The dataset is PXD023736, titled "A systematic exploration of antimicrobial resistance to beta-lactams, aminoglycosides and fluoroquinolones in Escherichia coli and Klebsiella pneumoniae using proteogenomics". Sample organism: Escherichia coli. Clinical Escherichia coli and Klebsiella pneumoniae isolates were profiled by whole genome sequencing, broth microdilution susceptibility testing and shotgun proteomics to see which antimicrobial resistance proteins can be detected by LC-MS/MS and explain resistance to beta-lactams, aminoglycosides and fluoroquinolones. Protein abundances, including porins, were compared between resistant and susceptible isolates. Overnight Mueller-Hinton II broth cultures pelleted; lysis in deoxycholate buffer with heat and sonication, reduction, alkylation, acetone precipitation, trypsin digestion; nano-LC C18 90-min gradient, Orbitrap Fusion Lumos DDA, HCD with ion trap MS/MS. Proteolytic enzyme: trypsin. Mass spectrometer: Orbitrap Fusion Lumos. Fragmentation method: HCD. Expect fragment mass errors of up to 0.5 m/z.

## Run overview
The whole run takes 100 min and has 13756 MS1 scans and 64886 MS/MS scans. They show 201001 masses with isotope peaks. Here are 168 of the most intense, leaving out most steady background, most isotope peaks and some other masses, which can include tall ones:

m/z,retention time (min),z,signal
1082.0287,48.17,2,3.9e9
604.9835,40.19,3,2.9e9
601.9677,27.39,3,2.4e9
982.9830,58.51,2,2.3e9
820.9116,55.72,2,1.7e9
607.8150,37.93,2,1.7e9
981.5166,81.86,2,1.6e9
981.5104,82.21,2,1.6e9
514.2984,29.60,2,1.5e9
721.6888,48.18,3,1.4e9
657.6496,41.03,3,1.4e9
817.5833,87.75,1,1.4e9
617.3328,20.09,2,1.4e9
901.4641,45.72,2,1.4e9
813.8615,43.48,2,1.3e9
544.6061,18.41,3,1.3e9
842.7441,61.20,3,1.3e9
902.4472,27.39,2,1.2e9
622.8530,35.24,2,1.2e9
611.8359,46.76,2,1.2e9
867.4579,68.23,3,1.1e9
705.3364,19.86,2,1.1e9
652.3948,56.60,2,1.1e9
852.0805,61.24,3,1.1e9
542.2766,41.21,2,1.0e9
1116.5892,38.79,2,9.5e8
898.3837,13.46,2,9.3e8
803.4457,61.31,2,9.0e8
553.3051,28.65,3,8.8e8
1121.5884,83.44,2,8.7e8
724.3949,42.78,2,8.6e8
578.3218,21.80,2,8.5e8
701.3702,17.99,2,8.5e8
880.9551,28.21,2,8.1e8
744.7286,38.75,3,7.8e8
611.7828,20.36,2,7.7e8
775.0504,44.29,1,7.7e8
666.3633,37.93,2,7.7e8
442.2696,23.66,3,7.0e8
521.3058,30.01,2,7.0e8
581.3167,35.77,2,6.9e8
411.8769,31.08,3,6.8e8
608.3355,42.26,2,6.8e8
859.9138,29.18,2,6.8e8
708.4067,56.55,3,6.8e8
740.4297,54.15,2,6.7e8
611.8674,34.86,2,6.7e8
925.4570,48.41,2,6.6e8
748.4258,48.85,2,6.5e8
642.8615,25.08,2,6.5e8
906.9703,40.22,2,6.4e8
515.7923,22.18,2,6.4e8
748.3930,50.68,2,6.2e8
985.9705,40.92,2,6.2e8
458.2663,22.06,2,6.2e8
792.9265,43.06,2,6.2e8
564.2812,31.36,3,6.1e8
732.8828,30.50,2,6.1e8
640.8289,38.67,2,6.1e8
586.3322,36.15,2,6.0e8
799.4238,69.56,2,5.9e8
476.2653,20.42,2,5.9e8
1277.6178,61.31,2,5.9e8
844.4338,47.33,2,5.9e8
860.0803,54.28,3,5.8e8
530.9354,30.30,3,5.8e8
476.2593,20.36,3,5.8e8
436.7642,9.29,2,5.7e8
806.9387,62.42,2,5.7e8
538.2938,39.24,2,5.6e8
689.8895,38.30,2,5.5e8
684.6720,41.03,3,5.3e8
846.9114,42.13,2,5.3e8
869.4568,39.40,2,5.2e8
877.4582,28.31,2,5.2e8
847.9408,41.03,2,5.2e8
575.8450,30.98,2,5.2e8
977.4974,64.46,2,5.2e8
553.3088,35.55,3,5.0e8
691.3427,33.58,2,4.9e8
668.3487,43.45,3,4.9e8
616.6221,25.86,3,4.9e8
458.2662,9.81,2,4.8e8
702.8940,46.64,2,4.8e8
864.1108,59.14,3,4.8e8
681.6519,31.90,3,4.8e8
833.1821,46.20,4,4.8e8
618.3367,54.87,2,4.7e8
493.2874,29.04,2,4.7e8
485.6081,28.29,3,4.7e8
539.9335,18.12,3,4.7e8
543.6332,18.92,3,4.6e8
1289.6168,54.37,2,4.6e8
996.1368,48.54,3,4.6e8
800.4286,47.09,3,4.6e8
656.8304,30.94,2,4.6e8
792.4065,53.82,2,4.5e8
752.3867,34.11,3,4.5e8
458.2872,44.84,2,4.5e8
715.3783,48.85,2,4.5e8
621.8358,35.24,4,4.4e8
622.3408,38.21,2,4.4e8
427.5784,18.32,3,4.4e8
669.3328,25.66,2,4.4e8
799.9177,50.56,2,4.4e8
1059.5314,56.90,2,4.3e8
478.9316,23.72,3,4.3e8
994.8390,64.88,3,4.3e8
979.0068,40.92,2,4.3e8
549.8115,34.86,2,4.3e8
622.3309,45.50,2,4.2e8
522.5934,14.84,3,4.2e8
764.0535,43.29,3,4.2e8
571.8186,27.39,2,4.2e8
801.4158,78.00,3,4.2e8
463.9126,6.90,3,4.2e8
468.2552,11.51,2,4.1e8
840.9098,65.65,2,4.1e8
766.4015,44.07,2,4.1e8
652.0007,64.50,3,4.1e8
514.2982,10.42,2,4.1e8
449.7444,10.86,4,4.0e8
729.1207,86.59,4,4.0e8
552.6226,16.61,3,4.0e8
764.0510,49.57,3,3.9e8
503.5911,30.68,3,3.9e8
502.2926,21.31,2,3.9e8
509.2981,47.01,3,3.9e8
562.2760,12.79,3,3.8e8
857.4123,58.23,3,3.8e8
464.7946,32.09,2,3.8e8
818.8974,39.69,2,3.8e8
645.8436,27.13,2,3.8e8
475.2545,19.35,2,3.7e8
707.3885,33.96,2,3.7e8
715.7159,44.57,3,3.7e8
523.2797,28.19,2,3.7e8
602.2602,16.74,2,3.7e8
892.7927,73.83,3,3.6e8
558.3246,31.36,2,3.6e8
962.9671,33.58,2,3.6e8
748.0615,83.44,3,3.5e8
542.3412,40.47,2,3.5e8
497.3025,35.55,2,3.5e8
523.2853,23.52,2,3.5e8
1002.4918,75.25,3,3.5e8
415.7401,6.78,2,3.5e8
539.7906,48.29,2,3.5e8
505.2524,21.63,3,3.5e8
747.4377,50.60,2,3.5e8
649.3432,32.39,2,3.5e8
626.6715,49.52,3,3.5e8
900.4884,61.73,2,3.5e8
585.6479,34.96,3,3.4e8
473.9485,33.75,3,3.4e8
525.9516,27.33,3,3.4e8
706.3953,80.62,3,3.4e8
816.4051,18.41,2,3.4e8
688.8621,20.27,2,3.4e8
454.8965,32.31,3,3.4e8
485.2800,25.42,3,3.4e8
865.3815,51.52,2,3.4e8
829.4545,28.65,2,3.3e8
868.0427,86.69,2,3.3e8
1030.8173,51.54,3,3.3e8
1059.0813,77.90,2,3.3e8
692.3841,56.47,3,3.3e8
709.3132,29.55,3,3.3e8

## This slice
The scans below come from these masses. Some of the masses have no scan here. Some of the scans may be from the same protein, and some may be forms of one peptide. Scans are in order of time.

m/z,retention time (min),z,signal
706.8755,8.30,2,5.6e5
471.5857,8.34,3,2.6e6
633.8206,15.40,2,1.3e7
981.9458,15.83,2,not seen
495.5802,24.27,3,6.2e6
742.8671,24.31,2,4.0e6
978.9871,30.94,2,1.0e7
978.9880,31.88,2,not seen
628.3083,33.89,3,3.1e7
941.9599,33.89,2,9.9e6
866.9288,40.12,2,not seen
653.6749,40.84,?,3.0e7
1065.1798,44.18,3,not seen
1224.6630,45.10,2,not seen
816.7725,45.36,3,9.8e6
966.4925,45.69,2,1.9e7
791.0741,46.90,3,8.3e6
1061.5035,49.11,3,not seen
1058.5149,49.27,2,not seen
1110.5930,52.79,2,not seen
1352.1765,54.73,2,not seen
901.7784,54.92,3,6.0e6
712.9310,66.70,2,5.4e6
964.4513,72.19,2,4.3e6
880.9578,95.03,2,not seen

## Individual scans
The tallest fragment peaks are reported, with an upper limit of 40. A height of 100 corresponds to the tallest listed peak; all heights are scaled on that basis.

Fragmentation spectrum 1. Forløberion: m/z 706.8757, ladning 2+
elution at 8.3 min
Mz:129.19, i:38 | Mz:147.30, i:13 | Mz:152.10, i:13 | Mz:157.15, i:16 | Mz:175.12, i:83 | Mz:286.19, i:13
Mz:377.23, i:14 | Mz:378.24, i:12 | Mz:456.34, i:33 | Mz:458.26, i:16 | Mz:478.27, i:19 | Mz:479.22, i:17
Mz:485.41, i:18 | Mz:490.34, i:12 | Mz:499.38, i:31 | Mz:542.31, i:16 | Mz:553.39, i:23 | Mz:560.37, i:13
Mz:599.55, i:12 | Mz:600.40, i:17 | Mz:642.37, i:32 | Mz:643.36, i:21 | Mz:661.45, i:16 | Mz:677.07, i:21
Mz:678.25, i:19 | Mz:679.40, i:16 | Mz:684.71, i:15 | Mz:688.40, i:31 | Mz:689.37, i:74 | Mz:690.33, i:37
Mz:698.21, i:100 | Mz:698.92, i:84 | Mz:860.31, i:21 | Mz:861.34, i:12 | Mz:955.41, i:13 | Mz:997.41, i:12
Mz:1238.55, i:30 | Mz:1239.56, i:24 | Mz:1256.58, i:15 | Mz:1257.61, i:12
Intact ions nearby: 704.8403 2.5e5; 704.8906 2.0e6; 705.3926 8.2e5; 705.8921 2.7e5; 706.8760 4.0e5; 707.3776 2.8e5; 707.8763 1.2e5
Matched peaks:
mz,ion
175.12,y1 +R
553.39,y4 +HLK
955.41,y7 +IC[Carbamidomethyl]E
478.27,y7(2+)
1256.58,y10 +TAE
458.26,b4
860.31,b7 +IC[Carbamidomethyl]E
997.41,b8 +H
499.38,b8(2+)
1238.55,b10 +LK
157.15,y1-H2O
129.19,a1
286.19,y2-NH3 or b5(2+)
698.21,precursor-H2O(2+)
861.34,b7 13C
1239.56,b10 13C
1257.61,y10 13C
What it could be: {"RTAEIC[Carbamidomethyl]EHLKR": "99%"}

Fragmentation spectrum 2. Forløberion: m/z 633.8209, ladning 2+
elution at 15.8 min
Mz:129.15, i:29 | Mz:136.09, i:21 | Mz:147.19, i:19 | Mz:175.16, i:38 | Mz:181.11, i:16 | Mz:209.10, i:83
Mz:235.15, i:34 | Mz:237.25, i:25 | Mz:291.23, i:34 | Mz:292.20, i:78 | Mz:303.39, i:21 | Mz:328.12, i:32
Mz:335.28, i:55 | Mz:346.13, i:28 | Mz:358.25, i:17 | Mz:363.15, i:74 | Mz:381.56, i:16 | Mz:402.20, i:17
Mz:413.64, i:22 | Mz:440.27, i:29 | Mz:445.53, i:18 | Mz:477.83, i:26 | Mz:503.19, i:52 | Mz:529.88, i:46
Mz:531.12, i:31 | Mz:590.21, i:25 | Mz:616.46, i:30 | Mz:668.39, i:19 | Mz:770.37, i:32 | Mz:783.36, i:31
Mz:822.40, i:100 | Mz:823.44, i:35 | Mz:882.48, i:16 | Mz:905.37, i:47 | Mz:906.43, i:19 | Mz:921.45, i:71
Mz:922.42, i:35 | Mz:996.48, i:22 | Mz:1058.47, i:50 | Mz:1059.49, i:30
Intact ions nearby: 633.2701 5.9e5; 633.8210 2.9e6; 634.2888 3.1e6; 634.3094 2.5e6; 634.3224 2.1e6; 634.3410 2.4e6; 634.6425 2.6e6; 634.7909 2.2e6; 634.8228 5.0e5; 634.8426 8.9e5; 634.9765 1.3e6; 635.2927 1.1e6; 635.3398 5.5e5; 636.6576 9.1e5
Matched peaks:
mz,ion
175.16,y1 +R
822.40,y7
921.45,y8 +V
1058.47,y9 +H
529.88,y9(2+)
209.10,b2 +AH
346.13,b3 +H
358.25,y3-NH3
328.12,b3-H2O
181.11,a2
823.44,y7 13C
922.42,y8 13C
1059.49,y9 13C
What it could be: {"AHHVGEW[Trp->Kynurenin]ASLR": "35%"}

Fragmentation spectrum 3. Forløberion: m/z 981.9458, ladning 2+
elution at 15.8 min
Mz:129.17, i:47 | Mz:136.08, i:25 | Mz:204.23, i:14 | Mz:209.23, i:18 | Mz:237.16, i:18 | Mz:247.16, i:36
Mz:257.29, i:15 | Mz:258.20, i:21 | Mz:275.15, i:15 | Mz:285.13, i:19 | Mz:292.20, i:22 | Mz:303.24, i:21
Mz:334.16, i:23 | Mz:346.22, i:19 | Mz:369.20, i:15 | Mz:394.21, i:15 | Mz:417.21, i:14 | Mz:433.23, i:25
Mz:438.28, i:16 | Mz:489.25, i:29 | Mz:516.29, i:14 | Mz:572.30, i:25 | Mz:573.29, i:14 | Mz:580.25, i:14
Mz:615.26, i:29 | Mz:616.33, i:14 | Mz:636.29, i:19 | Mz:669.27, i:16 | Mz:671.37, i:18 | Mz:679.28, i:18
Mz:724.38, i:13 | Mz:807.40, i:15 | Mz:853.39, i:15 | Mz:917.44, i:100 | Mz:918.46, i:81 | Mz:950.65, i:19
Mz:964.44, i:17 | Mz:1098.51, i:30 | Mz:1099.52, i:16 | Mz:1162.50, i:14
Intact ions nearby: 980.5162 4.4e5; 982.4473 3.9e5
Matched peaks:
mz,ion
438.28,y3 +YQK
724.38,y7
1162.50,y11
292.20,b2 +KY
129.17,y1-H2O
257.29,y2-H2O
258.20,y2-NH3
853.39,y8-H2O
275.15,y2 or b2-NH3
136.08,Y immonium
What it could be: {"KYTFC[Carbamidomethyl]TPGHM[Oxidation]GGTAYQK": "90%"}

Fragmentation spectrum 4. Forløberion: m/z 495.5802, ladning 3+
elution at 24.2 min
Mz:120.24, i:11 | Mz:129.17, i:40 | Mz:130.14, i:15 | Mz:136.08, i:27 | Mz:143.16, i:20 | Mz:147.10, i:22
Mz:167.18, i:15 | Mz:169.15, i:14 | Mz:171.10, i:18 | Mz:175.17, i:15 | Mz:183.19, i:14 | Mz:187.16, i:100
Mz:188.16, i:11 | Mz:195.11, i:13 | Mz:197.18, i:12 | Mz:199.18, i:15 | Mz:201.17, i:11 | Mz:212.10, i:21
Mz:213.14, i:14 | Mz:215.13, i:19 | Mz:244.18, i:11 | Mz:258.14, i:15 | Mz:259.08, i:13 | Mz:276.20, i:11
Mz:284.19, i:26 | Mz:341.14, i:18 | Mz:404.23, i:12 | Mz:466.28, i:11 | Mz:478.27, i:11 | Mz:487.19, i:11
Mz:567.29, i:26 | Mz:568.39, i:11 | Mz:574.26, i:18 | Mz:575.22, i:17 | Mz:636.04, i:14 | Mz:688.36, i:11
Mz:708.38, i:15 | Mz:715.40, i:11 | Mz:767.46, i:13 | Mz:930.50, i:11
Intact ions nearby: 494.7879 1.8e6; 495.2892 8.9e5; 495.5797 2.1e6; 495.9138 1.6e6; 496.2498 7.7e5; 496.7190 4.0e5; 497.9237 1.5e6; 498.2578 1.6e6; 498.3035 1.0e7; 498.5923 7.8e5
Matched peaks:
mz,ion
147.10,y1 +K
276.20,y2 +E
404.23,y3 +K
567.29,y4 +Y
767.46,y6 +SI
930.50,y7 +Y
636.04,y10(2+) +PNE
215.13,b2 +DV
129.17,y1-H2O
258.14,y2-H2O
187.16,a2
284.19,a3 or y4(2+)
136.08,Y immonium
568.39,y4 13C
What it could be: {"DVPNEYSIYKEK": "99%"}

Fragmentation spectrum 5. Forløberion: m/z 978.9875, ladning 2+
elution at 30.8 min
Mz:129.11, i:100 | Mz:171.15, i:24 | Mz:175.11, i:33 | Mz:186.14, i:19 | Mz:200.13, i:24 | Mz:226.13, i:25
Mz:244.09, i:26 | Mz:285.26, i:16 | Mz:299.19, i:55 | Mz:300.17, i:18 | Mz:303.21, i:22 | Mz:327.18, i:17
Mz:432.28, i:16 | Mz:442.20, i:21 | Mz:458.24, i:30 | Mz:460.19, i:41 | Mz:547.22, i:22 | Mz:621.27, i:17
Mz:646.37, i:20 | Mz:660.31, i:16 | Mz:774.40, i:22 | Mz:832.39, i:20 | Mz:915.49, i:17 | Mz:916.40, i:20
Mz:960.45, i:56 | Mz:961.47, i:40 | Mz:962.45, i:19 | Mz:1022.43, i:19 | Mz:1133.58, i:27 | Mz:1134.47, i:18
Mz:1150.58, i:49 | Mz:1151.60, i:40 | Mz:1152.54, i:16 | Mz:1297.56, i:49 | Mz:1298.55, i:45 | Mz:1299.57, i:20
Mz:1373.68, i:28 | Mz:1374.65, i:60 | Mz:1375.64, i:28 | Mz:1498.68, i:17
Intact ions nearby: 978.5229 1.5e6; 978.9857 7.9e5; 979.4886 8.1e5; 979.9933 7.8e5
Matched peaks:
mz,ion
303.21,y2 +RK
432.28,y3 +E
646.37,y5 +TI
774.40,y6 +Q
960.45,y8 +GE
1150.58,y9 +W[Trp->Kynurenin]
1297.56,y10 +F
460.19,b4
547.22,b5 +S
660.31,b6 +L
129.11,y1-H2O
285.26,y2-H2O
1133.58,y9-NH3
327.18,b3-H2O
442.20,b4-H2O
961.47,y8 13C
1134.47,y9-NH3 13C
1151.60,y9 13C
1298.55,y10 13C
What it could be: {"TDKDSLFW[Trp->Kynurenin]GEQTIERK": "90%"}

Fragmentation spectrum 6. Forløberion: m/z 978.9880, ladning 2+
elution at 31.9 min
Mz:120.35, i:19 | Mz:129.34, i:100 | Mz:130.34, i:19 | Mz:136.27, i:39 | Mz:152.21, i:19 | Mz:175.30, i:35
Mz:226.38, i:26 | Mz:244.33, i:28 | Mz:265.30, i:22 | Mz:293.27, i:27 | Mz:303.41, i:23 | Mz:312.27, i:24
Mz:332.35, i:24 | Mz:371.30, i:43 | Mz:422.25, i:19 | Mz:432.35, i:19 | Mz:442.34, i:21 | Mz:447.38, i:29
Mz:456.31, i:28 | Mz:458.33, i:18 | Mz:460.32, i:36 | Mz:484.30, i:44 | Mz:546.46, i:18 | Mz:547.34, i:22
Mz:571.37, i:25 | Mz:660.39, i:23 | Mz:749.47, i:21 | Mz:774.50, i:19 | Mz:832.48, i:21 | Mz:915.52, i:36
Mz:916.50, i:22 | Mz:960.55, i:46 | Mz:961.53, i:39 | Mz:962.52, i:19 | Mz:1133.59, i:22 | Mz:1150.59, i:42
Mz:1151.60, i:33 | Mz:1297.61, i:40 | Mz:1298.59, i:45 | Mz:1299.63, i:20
Same precursor as scan 5. Recurring here: that scan's b5, b6, y2, y3, y6, y8, y9 and y10.
Matched peaks:
mz,ion
303.41,y2 +RK
432.35,y3 +E
774.50,y6 +QTI
960.55,y8 +GE
1150.59,y9 +W[Trp->Kynurenin]
1297.61,y10 +F
749.47,y12(2+) +SL
460.32,b4
547.34,b5 +S
660.39,b6 +L
129.34,y1-H2O
1133.59,y9-NH3
442.34,b4-H2O
120.35,F immonium
1151.60,y9 13C
What it could be: {"TDKDSLFW[Trp->Kynurenin]GEQTIERK": "90%"}

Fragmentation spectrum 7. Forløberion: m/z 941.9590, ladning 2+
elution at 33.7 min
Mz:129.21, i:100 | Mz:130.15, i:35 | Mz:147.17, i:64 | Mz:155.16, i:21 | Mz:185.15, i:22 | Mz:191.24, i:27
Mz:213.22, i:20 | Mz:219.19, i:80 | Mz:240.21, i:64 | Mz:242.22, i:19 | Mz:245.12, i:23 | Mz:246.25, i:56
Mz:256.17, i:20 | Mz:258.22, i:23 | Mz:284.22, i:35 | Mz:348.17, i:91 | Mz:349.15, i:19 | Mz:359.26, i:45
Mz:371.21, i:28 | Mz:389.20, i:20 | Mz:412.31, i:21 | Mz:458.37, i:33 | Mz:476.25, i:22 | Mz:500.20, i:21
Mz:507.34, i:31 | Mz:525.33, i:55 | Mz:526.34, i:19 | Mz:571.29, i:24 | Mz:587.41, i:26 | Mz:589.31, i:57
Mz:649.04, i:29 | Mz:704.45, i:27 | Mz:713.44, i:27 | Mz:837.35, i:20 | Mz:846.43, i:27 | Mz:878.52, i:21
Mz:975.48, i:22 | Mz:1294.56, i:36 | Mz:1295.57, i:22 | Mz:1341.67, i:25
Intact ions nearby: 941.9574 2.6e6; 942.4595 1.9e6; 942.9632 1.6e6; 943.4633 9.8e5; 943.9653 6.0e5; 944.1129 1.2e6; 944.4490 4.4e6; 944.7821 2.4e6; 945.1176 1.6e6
Matched peaks:
mz,ion
147.17,y1 +K
246.25,y2 +V
359.26,y3 +L
458.37,y4 +V
587.41,y5 +E
846.43,y8 +GSD
975.48,y9 +E
1294.56,y11 +W[Trp->Kynurenin]E
219.19,b2 +M[Oxidation]A
348.17,b3 +E
476.25,b4 +K
589.31,b5 +I
649.04,b11(2+)
713.44,b12(2+) +E
129.21,y1-H2O
571.29,b5-H2O
191.24,a2
704.45,y12(2+) or b12-H2O(2+)
1295.57,y11 13C
What it could be: {"M[Oxidation]AEKIW[Trp->Kynurenin]EEGSDEVLVK": "90%"}

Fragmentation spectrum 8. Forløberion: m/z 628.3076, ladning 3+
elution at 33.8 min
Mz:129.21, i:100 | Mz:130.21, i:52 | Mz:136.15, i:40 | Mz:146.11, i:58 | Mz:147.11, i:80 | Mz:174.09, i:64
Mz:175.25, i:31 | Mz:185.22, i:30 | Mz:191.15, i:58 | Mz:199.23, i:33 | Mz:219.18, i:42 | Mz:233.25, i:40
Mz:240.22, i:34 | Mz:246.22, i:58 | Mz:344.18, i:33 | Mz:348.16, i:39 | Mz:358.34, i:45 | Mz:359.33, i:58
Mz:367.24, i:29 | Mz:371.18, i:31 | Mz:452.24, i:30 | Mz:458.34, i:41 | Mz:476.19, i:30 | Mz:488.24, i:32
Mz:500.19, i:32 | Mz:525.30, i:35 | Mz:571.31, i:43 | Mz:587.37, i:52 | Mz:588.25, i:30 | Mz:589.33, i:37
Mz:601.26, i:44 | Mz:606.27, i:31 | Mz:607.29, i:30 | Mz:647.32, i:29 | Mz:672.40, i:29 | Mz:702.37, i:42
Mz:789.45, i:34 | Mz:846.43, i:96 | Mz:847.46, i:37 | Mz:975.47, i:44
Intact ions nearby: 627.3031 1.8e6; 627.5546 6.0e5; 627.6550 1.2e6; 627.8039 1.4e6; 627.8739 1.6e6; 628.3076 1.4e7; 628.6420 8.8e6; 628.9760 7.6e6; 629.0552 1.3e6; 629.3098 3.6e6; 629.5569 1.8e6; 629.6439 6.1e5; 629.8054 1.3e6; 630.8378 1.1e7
Same neutral mass as scan 7, in a different charge state and at about the same time. Shared peaks include that scan's b5, y1, y2, y3, y4, y5, y8 and y9.
Matched peaks:
mz,ion
147.11,y1 +K
246.22,y2 +V
359.33,y3 +L
458.34,y4 +V
587.37,y5 +E
702.37,y6 +D
789.45,y7 +S
846.43,y8 +G
975.47,y9 +E
488.24,y9(2+)
647.32,y11(2+) +W[Trp->Kynurenin]E
219.18,b2 +M[Oxidation]A
348.16,b3 +E
476.19,b4 +K
589.33,b5 +I
571.31,b5-H2O
191.15,a2
847.46,y8 13C
What it could be: {"M[Oxidation]AEKIW[Trp->Kynurenin]EEGSDEVLVK": "90%"}

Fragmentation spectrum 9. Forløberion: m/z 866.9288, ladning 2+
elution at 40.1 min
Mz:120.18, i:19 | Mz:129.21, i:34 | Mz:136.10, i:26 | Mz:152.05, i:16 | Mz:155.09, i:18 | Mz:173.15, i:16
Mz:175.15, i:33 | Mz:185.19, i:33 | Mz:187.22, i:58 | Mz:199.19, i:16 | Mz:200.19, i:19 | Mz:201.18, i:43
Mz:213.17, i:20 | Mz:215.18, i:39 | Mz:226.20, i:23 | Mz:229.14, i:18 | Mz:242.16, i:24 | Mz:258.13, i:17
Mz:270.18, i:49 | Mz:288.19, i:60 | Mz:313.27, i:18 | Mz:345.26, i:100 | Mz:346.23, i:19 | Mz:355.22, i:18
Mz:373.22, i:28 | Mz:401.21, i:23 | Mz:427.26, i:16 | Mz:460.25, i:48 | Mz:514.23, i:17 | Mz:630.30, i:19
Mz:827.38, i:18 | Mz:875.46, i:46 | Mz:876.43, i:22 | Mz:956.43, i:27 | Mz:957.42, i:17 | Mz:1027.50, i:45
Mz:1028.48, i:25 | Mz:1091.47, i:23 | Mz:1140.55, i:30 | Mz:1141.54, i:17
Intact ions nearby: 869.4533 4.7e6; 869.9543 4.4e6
Matched peaks: no ion series assigned
What it could be: no reliable match

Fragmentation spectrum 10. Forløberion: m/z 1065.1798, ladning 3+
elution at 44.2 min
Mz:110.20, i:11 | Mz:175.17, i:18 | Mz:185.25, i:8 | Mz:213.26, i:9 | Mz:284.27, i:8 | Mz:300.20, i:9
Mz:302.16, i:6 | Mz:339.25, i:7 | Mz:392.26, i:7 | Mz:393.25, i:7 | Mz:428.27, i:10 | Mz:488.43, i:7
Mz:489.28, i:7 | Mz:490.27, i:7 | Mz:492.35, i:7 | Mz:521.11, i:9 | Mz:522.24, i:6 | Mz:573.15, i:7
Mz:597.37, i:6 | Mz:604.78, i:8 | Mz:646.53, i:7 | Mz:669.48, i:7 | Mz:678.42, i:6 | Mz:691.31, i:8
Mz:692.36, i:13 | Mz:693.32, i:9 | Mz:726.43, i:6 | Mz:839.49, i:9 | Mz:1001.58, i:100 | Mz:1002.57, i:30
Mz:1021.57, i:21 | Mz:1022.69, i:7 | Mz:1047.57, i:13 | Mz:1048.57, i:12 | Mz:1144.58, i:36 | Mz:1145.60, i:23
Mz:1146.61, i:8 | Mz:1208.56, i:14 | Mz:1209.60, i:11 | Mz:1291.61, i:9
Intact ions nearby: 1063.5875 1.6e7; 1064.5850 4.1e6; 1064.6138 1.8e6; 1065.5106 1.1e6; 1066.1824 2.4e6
Matched peaks:
mz,ion
175.17,y1 +R
669.48,y6
521.11,y9(2+) +HSM[Oxidation]
1208.56,y11 +PA
604.78,y11(2+)
678.42,y12(2+) +F
213.26,b2 +VL
284.27,b3 +A
1291.61,b24(2+)
185.25,a2
726.43,a7
1001.58,b28-H2O(3+) or b28-NH3(3+)
110.20,H immonium
1209.60,y11 13C
What it could be: {"VLAEM[Oxidation]GHGDEIIFSDAHFPAHSM[Oxidation]GPQVIR": "90%"}

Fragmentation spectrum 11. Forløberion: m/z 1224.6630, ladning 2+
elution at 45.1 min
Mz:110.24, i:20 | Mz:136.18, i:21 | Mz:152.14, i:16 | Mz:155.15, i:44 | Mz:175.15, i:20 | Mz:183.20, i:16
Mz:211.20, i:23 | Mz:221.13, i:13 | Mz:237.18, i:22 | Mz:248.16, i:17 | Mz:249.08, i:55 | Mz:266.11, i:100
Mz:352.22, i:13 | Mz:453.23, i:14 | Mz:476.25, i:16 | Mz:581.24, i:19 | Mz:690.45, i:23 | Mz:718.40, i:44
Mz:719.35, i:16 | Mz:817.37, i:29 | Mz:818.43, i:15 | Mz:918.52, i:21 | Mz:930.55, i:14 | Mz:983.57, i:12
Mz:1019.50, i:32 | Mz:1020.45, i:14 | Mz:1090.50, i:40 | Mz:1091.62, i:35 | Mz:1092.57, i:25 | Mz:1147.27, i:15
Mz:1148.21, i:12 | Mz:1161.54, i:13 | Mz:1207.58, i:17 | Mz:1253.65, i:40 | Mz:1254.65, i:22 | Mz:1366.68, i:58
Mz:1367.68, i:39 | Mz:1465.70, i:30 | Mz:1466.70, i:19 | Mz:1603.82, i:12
Matched peaks:
mz,ion
175.15,y1 +R
918.52,y9
1019.50,y10 +T
1090.50,y11 +A
1253.65,y12 +Y
1366.68,y13 +L
1465.70,y14 +V
930.55,y17(2+) +EQH
266.11,b2 +HQ
476.25,b4 +PL
718.40,b6 +LE
983.57,b8 +QH
1147.27,y21-H2O(2+)
248.16,b2-H2O
249.08,b2-NH3
690.45,a6
136.18,Y immonium
719.35,b6 13C
1020.45,y10 13C
1254.65,y12 13C
1367.68,y13 13C
1466.70,y14 13C
What it could be: {"HQPLLEQHVLYATGTTGNLISR": "90%"}

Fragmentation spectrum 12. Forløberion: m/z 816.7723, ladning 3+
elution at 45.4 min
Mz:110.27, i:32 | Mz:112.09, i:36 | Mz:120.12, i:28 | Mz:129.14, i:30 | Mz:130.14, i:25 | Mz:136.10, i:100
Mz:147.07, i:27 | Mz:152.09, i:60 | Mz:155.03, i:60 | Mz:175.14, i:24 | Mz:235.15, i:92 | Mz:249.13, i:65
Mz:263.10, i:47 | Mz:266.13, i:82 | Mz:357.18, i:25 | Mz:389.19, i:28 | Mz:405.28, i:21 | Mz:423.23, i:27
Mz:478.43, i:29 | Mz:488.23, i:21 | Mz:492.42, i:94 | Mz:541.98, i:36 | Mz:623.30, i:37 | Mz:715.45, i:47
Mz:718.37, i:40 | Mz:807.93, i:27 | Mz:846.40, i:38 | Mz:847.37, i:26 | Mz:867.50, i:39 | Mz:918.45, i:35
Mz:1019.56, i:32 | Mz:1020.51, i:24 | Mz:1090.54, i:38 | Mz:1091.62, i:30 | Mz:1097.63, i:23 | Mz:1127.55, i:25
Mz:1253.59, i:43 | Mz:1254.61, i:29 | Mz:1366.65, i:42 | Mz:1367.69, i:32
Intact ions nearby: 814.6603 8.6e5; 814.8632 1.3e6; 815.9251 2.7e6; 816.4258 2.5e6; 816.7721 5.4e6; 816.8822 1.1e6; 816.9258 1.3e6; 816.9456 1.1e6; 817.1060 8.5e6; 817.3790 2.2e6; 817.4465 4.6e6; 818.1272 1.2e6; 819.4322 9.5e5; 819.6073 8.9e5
Same neutral mass as scan 11, in a different charge state and at about the same time. The peaks in common include scan 11's b2, b6, y1, y9, y10, y11, y12 and y13.
Matched peaks:
mz,ion
175.14,y1 +R
488.23,y4 +LIS
918.45,y9
1019.56,y10 +T
1090.54,y11 +A
1253.59,y12 +Y
1366.65,y13 +L
266.13,b2 +HQ
718.37,b6
846.40,b7 +Q
492.42,b8(2+) +H
541.98,b9(2+) +V
715.45,b12(2+) +LYA
357.18,y3-H2O
136.10,Y immonium
847.37,b7 13C
1020.51,y10 13C
1091.62,y11 13C
1254.61,y12 13C
1367.69,y13 13C
What it could be: {"HQPLLEQHVLYATGTTGNLISR": "99%"}

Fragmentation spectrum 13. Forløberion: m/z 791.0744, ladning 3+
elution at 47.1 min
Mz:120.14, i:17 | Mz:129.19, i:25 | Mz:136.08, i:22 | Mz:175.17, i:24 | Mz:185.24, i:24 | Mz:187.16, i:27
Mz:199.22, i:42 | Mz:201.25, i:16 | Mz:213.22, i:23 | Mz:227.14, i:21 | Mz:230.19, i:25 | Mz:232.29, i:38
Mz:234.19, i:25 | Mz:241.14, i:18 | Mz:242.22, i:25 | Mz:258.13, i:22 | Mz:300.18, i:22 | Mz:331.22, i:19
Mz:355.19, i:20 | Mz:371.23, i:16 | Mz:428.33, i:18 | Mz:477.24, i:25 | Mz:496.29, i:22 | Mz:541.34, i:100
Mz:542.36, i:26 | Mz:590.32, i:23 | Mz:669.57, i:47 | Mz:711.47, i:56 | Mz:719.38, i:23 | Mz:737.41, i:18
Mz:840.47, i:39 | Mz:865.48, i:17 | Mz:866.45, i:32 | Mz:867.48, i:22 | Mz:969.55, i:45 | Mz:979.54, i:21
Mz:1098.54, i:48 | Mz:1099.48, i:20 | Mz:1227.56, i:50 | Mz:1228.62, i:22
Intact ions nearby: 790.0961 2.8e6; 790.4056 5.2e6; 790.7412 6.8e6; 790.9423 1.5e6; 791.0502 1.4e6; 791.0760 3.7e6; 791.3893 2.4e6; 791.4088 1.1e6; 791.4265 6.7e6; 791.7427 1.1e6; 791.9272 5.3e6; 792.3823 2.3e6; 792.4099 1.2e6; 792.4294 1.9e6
Matched peaks: no ion series assigned
What it could be: unknown

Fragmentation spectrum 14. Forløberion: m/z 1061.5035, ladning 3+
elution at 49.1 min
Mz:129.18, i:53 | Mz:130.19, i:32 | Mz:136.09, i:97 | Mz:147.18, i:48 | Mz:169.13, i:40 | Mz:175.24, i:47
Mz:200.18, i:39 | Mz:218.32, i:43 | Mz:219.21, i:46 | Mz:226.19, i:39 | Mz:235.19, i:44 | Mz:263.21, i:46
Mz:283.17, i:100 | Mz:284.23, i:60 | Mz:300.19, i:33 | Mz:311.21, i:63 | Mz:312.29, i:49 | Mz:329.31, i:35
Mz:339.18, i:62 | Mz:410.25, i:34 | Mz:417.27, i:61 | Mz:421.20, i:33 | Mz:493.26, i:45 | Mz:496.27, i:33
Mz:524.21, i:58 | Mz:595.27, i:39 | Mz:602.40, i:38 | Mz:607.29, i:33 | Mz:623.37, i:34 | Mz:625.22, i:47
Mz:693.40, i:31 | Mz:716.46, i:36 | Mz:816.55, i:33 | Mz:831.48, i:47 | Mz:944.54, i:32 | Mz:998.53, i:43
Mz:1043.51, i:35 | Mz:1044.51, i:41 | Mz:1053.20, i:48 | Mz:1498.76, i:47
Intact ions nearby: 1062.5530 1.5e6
Matched peaks:
mz,ion
147.18,y1 +K
218.32,y2 +A
417.27,y4 +AQ
693.40,y6 +YI
311.21,b2 +M[Oxidation]Y
129.18,y1-H2O
200.18,y2-H2O
283.17,a2
136.09,Y immonium
What it could be: {"M[Oxidation]YPVDLHM[Oxidation]HTVASTHAYSTLSDYIAQAK": "60%"}

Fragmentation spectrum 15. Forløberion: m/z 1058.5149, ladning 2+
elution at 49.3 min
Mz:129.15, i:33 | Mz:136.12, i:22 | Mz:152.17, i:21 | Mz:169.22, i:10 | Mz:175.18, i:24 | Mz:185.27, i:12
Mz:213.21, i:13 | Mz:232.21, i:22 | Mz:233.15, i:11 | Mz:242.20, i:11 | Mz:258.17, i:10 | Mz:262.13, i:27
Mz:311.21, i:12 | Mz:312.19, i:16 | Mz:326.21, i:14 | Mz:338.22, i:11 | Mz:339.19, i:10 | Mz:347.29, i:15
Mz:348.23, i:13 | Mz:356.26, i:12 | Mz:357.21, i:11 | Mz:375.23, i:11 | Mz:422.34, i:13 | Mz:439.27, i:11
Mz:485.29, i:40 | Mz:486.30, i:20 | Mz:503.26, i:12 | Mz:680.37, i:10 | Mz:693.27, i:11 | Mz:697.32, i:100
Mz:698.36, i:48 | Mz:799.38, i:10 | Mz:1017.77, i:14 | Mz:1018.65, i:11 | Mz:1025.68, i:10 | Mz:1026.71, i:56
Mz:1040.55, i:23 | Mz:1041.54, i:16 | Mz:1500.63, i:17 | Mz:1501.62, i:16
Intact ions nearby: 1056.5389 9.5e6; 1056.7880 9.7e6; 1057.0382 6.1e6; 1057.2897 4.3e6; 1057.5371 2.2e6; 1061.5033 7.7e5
Matched peaks:
mz,ion
175.18,y1 +R
485.29,y3 +FY
697.32,y5 +PD
1500.63,y12
242.20,b2 +IK
356.26,b3 +N
503.26,b4 +M[Oxidation]
680.37,y5-NH3
338.22,y2 or b3-H2O
136.12,Y immonium
698.36,y5 13C
1501.62,y12 13C
What it could be: {"IKNM[Oxidation]LPDLYAEDPDFYR": "90%"}

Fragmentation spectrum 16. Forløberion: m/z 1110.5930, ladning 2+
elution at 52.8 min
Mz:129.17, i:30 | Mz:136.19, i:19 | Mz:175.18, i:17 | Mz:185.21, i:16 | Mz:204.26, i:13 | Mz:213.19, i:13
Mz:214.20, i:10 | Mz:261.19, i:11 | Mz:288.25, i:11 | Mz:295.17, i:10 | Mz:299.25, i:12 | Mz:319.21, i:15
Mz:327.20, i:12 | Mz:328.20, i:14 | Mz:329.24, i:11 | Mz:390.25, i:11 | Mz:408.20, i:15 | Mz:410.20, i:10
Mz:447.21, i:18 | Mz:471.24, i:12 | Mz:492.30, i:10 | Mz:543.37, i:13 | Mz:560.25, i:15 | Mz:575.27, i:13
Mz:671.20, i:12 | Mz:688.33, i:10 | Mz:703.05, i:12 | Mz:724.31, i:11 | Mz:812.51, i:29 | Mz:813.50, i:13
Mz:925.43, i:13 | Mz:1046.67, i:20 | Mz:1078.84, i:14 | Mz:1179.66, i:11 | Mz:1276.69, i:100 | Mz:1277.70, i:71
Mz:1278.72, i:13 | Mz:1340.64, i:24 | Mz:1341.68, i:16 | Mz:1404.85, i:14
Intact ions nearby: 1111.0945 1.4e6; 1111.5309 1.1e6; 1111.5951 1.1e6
Matched peaks:
mz,ion
175.18,y1 +R
288.25,y2 +I
812.51,y7
1340.64,y12
671.20,y12(2+)
492.30,b5
327.20,b4-H2O
204.26,a3
724.31,a7
813.50,y7 13C
1341.68,y12 13C
What it could be: {"GSSLM[Oxidation]FLKPGM[Oxidation]QVPVSQLIR": "90%"}

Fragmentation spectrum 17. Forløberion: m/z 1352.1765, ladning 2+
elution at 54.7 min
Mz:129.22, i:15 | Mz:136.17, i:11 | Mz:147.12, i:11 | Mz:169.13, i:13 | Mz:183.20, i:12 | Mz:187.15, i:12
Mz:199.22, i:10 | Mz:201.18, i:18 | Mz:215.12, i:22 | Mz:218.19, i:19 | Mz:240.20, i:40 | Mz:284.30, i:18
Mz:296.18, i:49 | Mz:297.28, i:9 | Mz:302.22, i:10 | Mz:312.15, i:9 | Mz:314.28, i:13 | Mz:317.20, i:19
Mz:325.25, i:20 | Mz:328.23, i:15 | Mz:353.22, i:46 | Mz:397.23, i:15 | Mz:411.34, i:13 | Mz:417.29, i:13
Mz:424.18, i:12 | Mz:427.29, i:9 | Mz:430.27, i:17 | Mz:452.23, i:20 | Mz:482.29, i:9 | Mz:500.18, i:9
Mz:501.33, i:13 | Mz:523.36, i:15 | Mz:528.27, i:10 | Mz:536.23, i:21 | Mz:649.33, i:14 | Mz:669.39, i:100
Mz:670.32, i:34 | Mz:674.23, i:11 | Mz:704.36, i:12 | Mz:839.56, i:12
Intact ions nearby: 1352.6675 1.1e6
Matched peaks:
mz,ion
147.12,y1 +K
218.19,y2 +A
317.20,y3 +V
430.27,y4 +L
501.33,y5 +A
669.39,y7 +PA
839.56,y9 +GI
201.18,b2 +VT
314.28,b3 +I
427.29,b4 +L
528.27,b5 +T
296.18,b3-H2O
670.32,y7 13C
What it could be: {"VTILTPGM[Oxidation]DEQGNM[Oxidation]SEEGIPAALVAK": "90%"}

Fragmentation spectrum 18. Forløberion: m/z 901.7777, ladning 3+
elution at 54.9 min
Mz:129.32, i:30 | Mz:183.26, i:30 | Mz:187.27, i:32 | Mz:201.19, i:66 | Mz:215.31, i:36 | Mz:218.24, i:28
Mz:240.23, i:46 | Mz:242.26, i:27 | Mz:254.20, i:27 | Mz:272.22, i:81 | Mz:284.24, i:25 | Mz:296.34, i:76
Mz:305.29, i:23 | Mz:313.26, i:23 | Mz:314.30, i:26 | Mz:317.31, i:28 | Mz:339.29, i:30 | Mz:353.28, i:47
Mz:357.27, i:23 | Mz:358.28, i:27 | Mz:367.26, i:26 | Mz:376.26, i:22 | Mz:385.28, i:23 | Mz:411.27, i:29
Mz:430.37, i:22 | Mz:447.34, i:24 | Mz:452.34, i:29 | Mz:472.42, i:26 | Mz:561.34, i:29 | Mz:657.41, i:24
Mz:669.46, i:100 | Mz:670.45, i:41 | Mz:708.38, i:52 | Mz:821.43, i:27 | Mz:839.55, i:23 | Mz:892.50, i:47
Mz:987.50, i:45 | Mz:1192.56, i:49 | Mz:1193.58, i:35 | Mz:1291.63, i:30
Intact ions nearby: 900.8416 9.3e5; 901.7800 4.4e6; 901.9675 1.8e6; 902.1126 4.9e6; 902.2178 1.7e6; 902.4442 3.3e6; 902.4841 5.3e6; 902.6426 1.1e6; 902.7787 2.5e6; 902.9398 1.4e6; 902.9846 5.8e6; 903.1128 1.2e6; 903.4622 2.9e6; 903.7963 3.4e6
Same neutral mass as scan 17, in a different charge state and at about the same time. The peaks in common include that scan's b2, b3, y2, y3, y4, y7 and y9.
Matched peaks:
mz,ion
218.24,y2 +AK
317.31,y3 +V
430.37,y4 +L
669.46,y7 +PAA
839.55,y9 +GI
201.19,b2 +VT
314.30,b3 +I
313.26,b6(2+) +LTP
657.41,y13-H2O(2+)
183.26,b2-H2O
296.34,b3-H2O
670.45,y7 13C
What it could be: {"VTILTPGM[Oxidation]DEQGNM[Oxidation]SEEGIPAALVAK": "90%"}

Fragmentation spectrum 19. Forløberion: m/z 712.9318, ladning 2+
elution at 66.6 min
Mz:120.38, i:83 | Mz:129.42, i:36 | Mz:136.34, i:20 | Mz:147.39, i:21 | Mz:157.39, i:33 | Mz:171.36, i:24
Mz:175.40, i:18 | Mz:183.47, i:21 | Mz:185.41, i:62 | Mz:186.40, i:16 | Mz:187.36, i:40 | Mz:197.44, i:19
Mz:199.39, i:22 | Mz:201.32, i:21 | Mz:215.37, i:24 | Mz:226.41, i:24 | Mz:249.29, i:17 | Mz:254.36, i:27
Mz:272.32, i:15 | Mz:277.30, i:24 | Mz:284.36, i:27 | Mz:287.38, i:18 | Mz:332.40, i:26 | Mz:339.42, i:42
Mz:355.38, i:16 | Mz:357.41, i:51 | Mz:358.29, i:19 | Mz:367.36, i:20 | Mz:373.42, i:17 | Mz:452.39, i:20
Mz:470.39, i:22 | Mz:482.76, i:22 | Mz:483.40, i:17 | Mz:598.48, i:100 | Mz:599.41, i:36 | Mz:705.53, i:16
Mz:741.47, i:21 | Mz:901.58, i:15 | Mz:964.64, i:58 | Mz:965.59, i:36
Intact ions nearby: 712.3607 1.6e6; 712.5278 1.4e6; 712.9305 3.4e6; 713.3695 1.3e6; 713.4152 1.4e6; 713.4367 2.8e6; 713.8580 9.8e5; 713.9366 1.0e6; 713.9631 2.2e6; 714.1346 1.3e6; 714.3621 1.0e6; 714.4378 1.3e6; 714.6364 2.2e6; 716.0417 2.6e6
Matched peaks:
mz,ion
147.39,y1 +K
373.42,y3 +LL
598.48,y5 +PQ
964.64,y9
185.41,b2 +LA
332.40,b3 +F
355.38,y3-H2O
157.39,a2
120.38,F immonium
599.41,y5 13C
965.59,y9 13C
What it could be: {"LAFEPGVIPQLLK": "99%"}

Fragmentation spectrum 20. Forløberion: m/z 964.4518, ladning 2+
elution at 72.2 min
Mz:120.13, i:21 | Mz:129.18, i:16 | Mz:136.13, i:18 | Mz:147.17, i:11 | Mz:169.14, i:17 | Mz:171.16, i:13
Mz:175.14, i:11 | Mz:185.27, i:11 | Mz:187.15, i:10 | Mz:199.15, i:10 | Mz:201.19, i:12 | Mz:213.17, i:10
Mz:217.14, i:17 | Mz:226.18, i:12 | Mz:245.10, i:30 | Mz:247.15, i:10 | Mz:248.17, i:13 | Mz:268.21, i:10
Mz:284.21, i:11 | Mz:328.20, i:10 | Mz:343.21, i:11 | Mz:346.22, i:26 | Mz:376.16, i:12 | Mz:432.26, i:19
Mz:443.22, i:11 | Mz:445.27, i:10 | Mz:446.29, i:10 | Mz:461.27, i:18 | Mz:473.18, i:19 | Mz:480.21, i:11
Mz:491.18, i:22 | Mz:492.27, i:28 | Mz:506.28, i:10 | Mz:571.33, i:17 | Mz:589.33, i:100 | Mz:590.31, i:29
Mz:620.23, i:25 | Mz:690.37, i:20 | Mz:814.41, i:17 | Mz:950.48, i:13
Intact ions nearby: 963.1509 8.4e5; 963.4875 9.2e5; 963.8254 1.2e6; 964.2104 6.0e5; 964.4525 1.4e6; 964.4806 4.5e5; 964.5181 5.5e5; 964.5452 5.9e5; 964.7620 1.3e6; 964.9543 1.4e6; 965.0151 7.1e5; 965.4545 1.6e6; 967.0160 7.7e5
Matched peaks:
mz,ion
147.17,y1 +K
248.17,y2 +T
492.27,y4 +PF
589.33,y5 +P
690.37,y6 +T
376.16,b3 +[Gln->pyro-Glu]-QYT
491.18,b4 +D
620.23,b5 +E
129.18,y1-H2O
571.33,y5-H2O
473.18,b4-H2O
247.15,a2
120.13,F immonium
136.13,Y immonium
590.31,y5 13C
What it could be: {"[Gln->pyro-Glu]-QYTDEYLDNITPPFTK": "99%"}

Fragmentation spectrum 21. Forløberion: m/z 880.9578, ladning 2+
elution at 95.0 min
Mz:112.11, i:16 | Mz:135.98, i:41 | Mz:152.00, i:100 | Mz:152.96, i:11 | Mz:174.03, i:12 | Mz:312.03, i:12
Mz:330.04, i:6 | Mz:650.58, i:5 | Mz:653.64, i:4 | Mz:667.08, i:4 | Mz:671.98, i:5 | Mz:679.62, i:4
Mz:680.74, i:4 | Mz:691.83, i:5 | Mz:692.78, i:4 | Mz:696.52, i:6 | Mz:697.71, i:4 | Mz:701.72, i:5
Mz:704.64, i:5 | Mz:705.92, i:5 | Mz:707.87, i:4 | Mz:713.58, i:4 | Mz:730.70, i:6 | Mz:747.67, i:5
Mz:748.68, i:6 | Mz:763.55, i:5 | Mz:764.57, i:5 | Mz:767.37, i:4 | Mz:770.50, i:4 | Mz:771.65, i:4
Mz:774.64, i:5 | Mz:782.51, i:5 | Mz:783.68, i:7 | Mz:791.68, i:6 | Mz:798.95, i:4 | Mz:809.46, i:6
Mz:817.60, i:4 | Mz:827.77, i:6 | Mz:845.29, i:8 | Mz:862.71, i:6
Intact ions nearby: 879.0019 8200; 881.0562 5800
Matched peaks: no ion series assigned
What it could be: unidentified

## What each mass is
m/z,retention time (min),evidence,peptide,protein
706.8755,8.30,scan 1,RTAEIC[Carbamidomethyl]EHLKR,glpK
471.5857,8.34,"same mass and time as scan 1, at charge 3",RTAEIC[Carbamidomethyl]EHLKR,glpK
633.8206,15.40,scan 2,AHHVGEW[Trp->Kynurenin]ASLR (only a guess),"yccJ, if the peptide is right"
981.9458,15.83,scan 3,KYTFC[Carbamidomethyl]TPGHM[Oxidation]GGTAYQK,ldcC
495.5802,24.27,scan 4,DVPNEYSIYKEK,dacA
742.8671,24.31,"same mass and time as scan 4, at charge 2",DVPNEYSIYKEK,dacA
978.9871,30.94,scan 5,TDKDSLFW[Trp->Kynurenin]GEQTIERK,yccJ
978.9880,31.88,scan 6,TDKDSLFW[Trp->Kynurenin]GEQTIERK,yccJ
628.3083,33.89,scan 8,M[Oxidation]AEKIW[Trp->Kynurenin]EEGSDEVLVK,yccJ
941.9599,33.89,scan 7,M[Oxidation]AEKIW[Trp->Kynurenin]EEGSDEVLVK,yccJ
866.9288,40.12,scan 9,unassigned,-
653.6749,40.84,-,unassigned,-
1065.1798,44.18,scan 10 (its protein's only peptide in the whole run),VLAEM[Oxidation]GHGDEIIFSDAHFPAHSM[Oxidation]GPQVIR,fucU (rests on one peptide)
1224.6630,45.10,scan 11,HQPLLEQHVLYATGTTGNLISR,mgsA
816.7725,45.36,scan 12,HQPLLEQHVLYATGTTGNLISR,mgsA
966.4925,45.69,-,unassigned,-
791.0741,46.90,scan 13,unassigned,-
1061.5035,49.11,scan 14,M[Oxidation]YPVDLHM[Oxidation]HTVASTHAYSTLSDYIAQAK (uncertain),"ycdX, if the peptide is right"
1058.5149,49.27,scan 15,IKNM[Oxidation]LPDLYAEDPDFYR,ldcC
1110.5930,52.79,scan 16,GSSLM[Oxidation]FLKPGM[Oxidation]QVPVSQLIR,dacA
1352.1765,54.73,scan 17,VTILTPGM[Oxidation]DEQGNM[Oxidation]SEEGIPAALVAK,ldcC
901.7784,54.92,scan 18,VTILTPGM[Oxidation]DEQGNM[Oxidation]SEEGIPAALVAK,ldcC
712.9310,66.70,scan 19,LAFEPGVIPQLLK,hisB
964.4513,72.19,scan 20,[Gln->pyro-Glu]-QYTDEYLDNITPPFTK,ldcC
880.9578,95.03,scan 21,unassigned,-

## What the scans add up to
- Scans 3, 15, 17, 18 and 20: 4 peptides of Constitutive lysine decarboxylase (ldcC, P52095). These scans cover residues 119-134, 144-160, 491-516 and 566-582 of its 713 residues.
- Scans 4 and 16: 2 peptides of D-alanyl-D-alanine carboxypeptidase DacA (dacA, P0AEB4). These scans cover residues 114-133 and 204-215 of its 403 residues.
- Scans 5, 6, 7 and 8: 2 peptides of Uncharacterized protein YccJ (yccJ, P0AB16). These scans cover residues 38-53 and 58-73 of its 75 residues. Scan 2 may belong here too.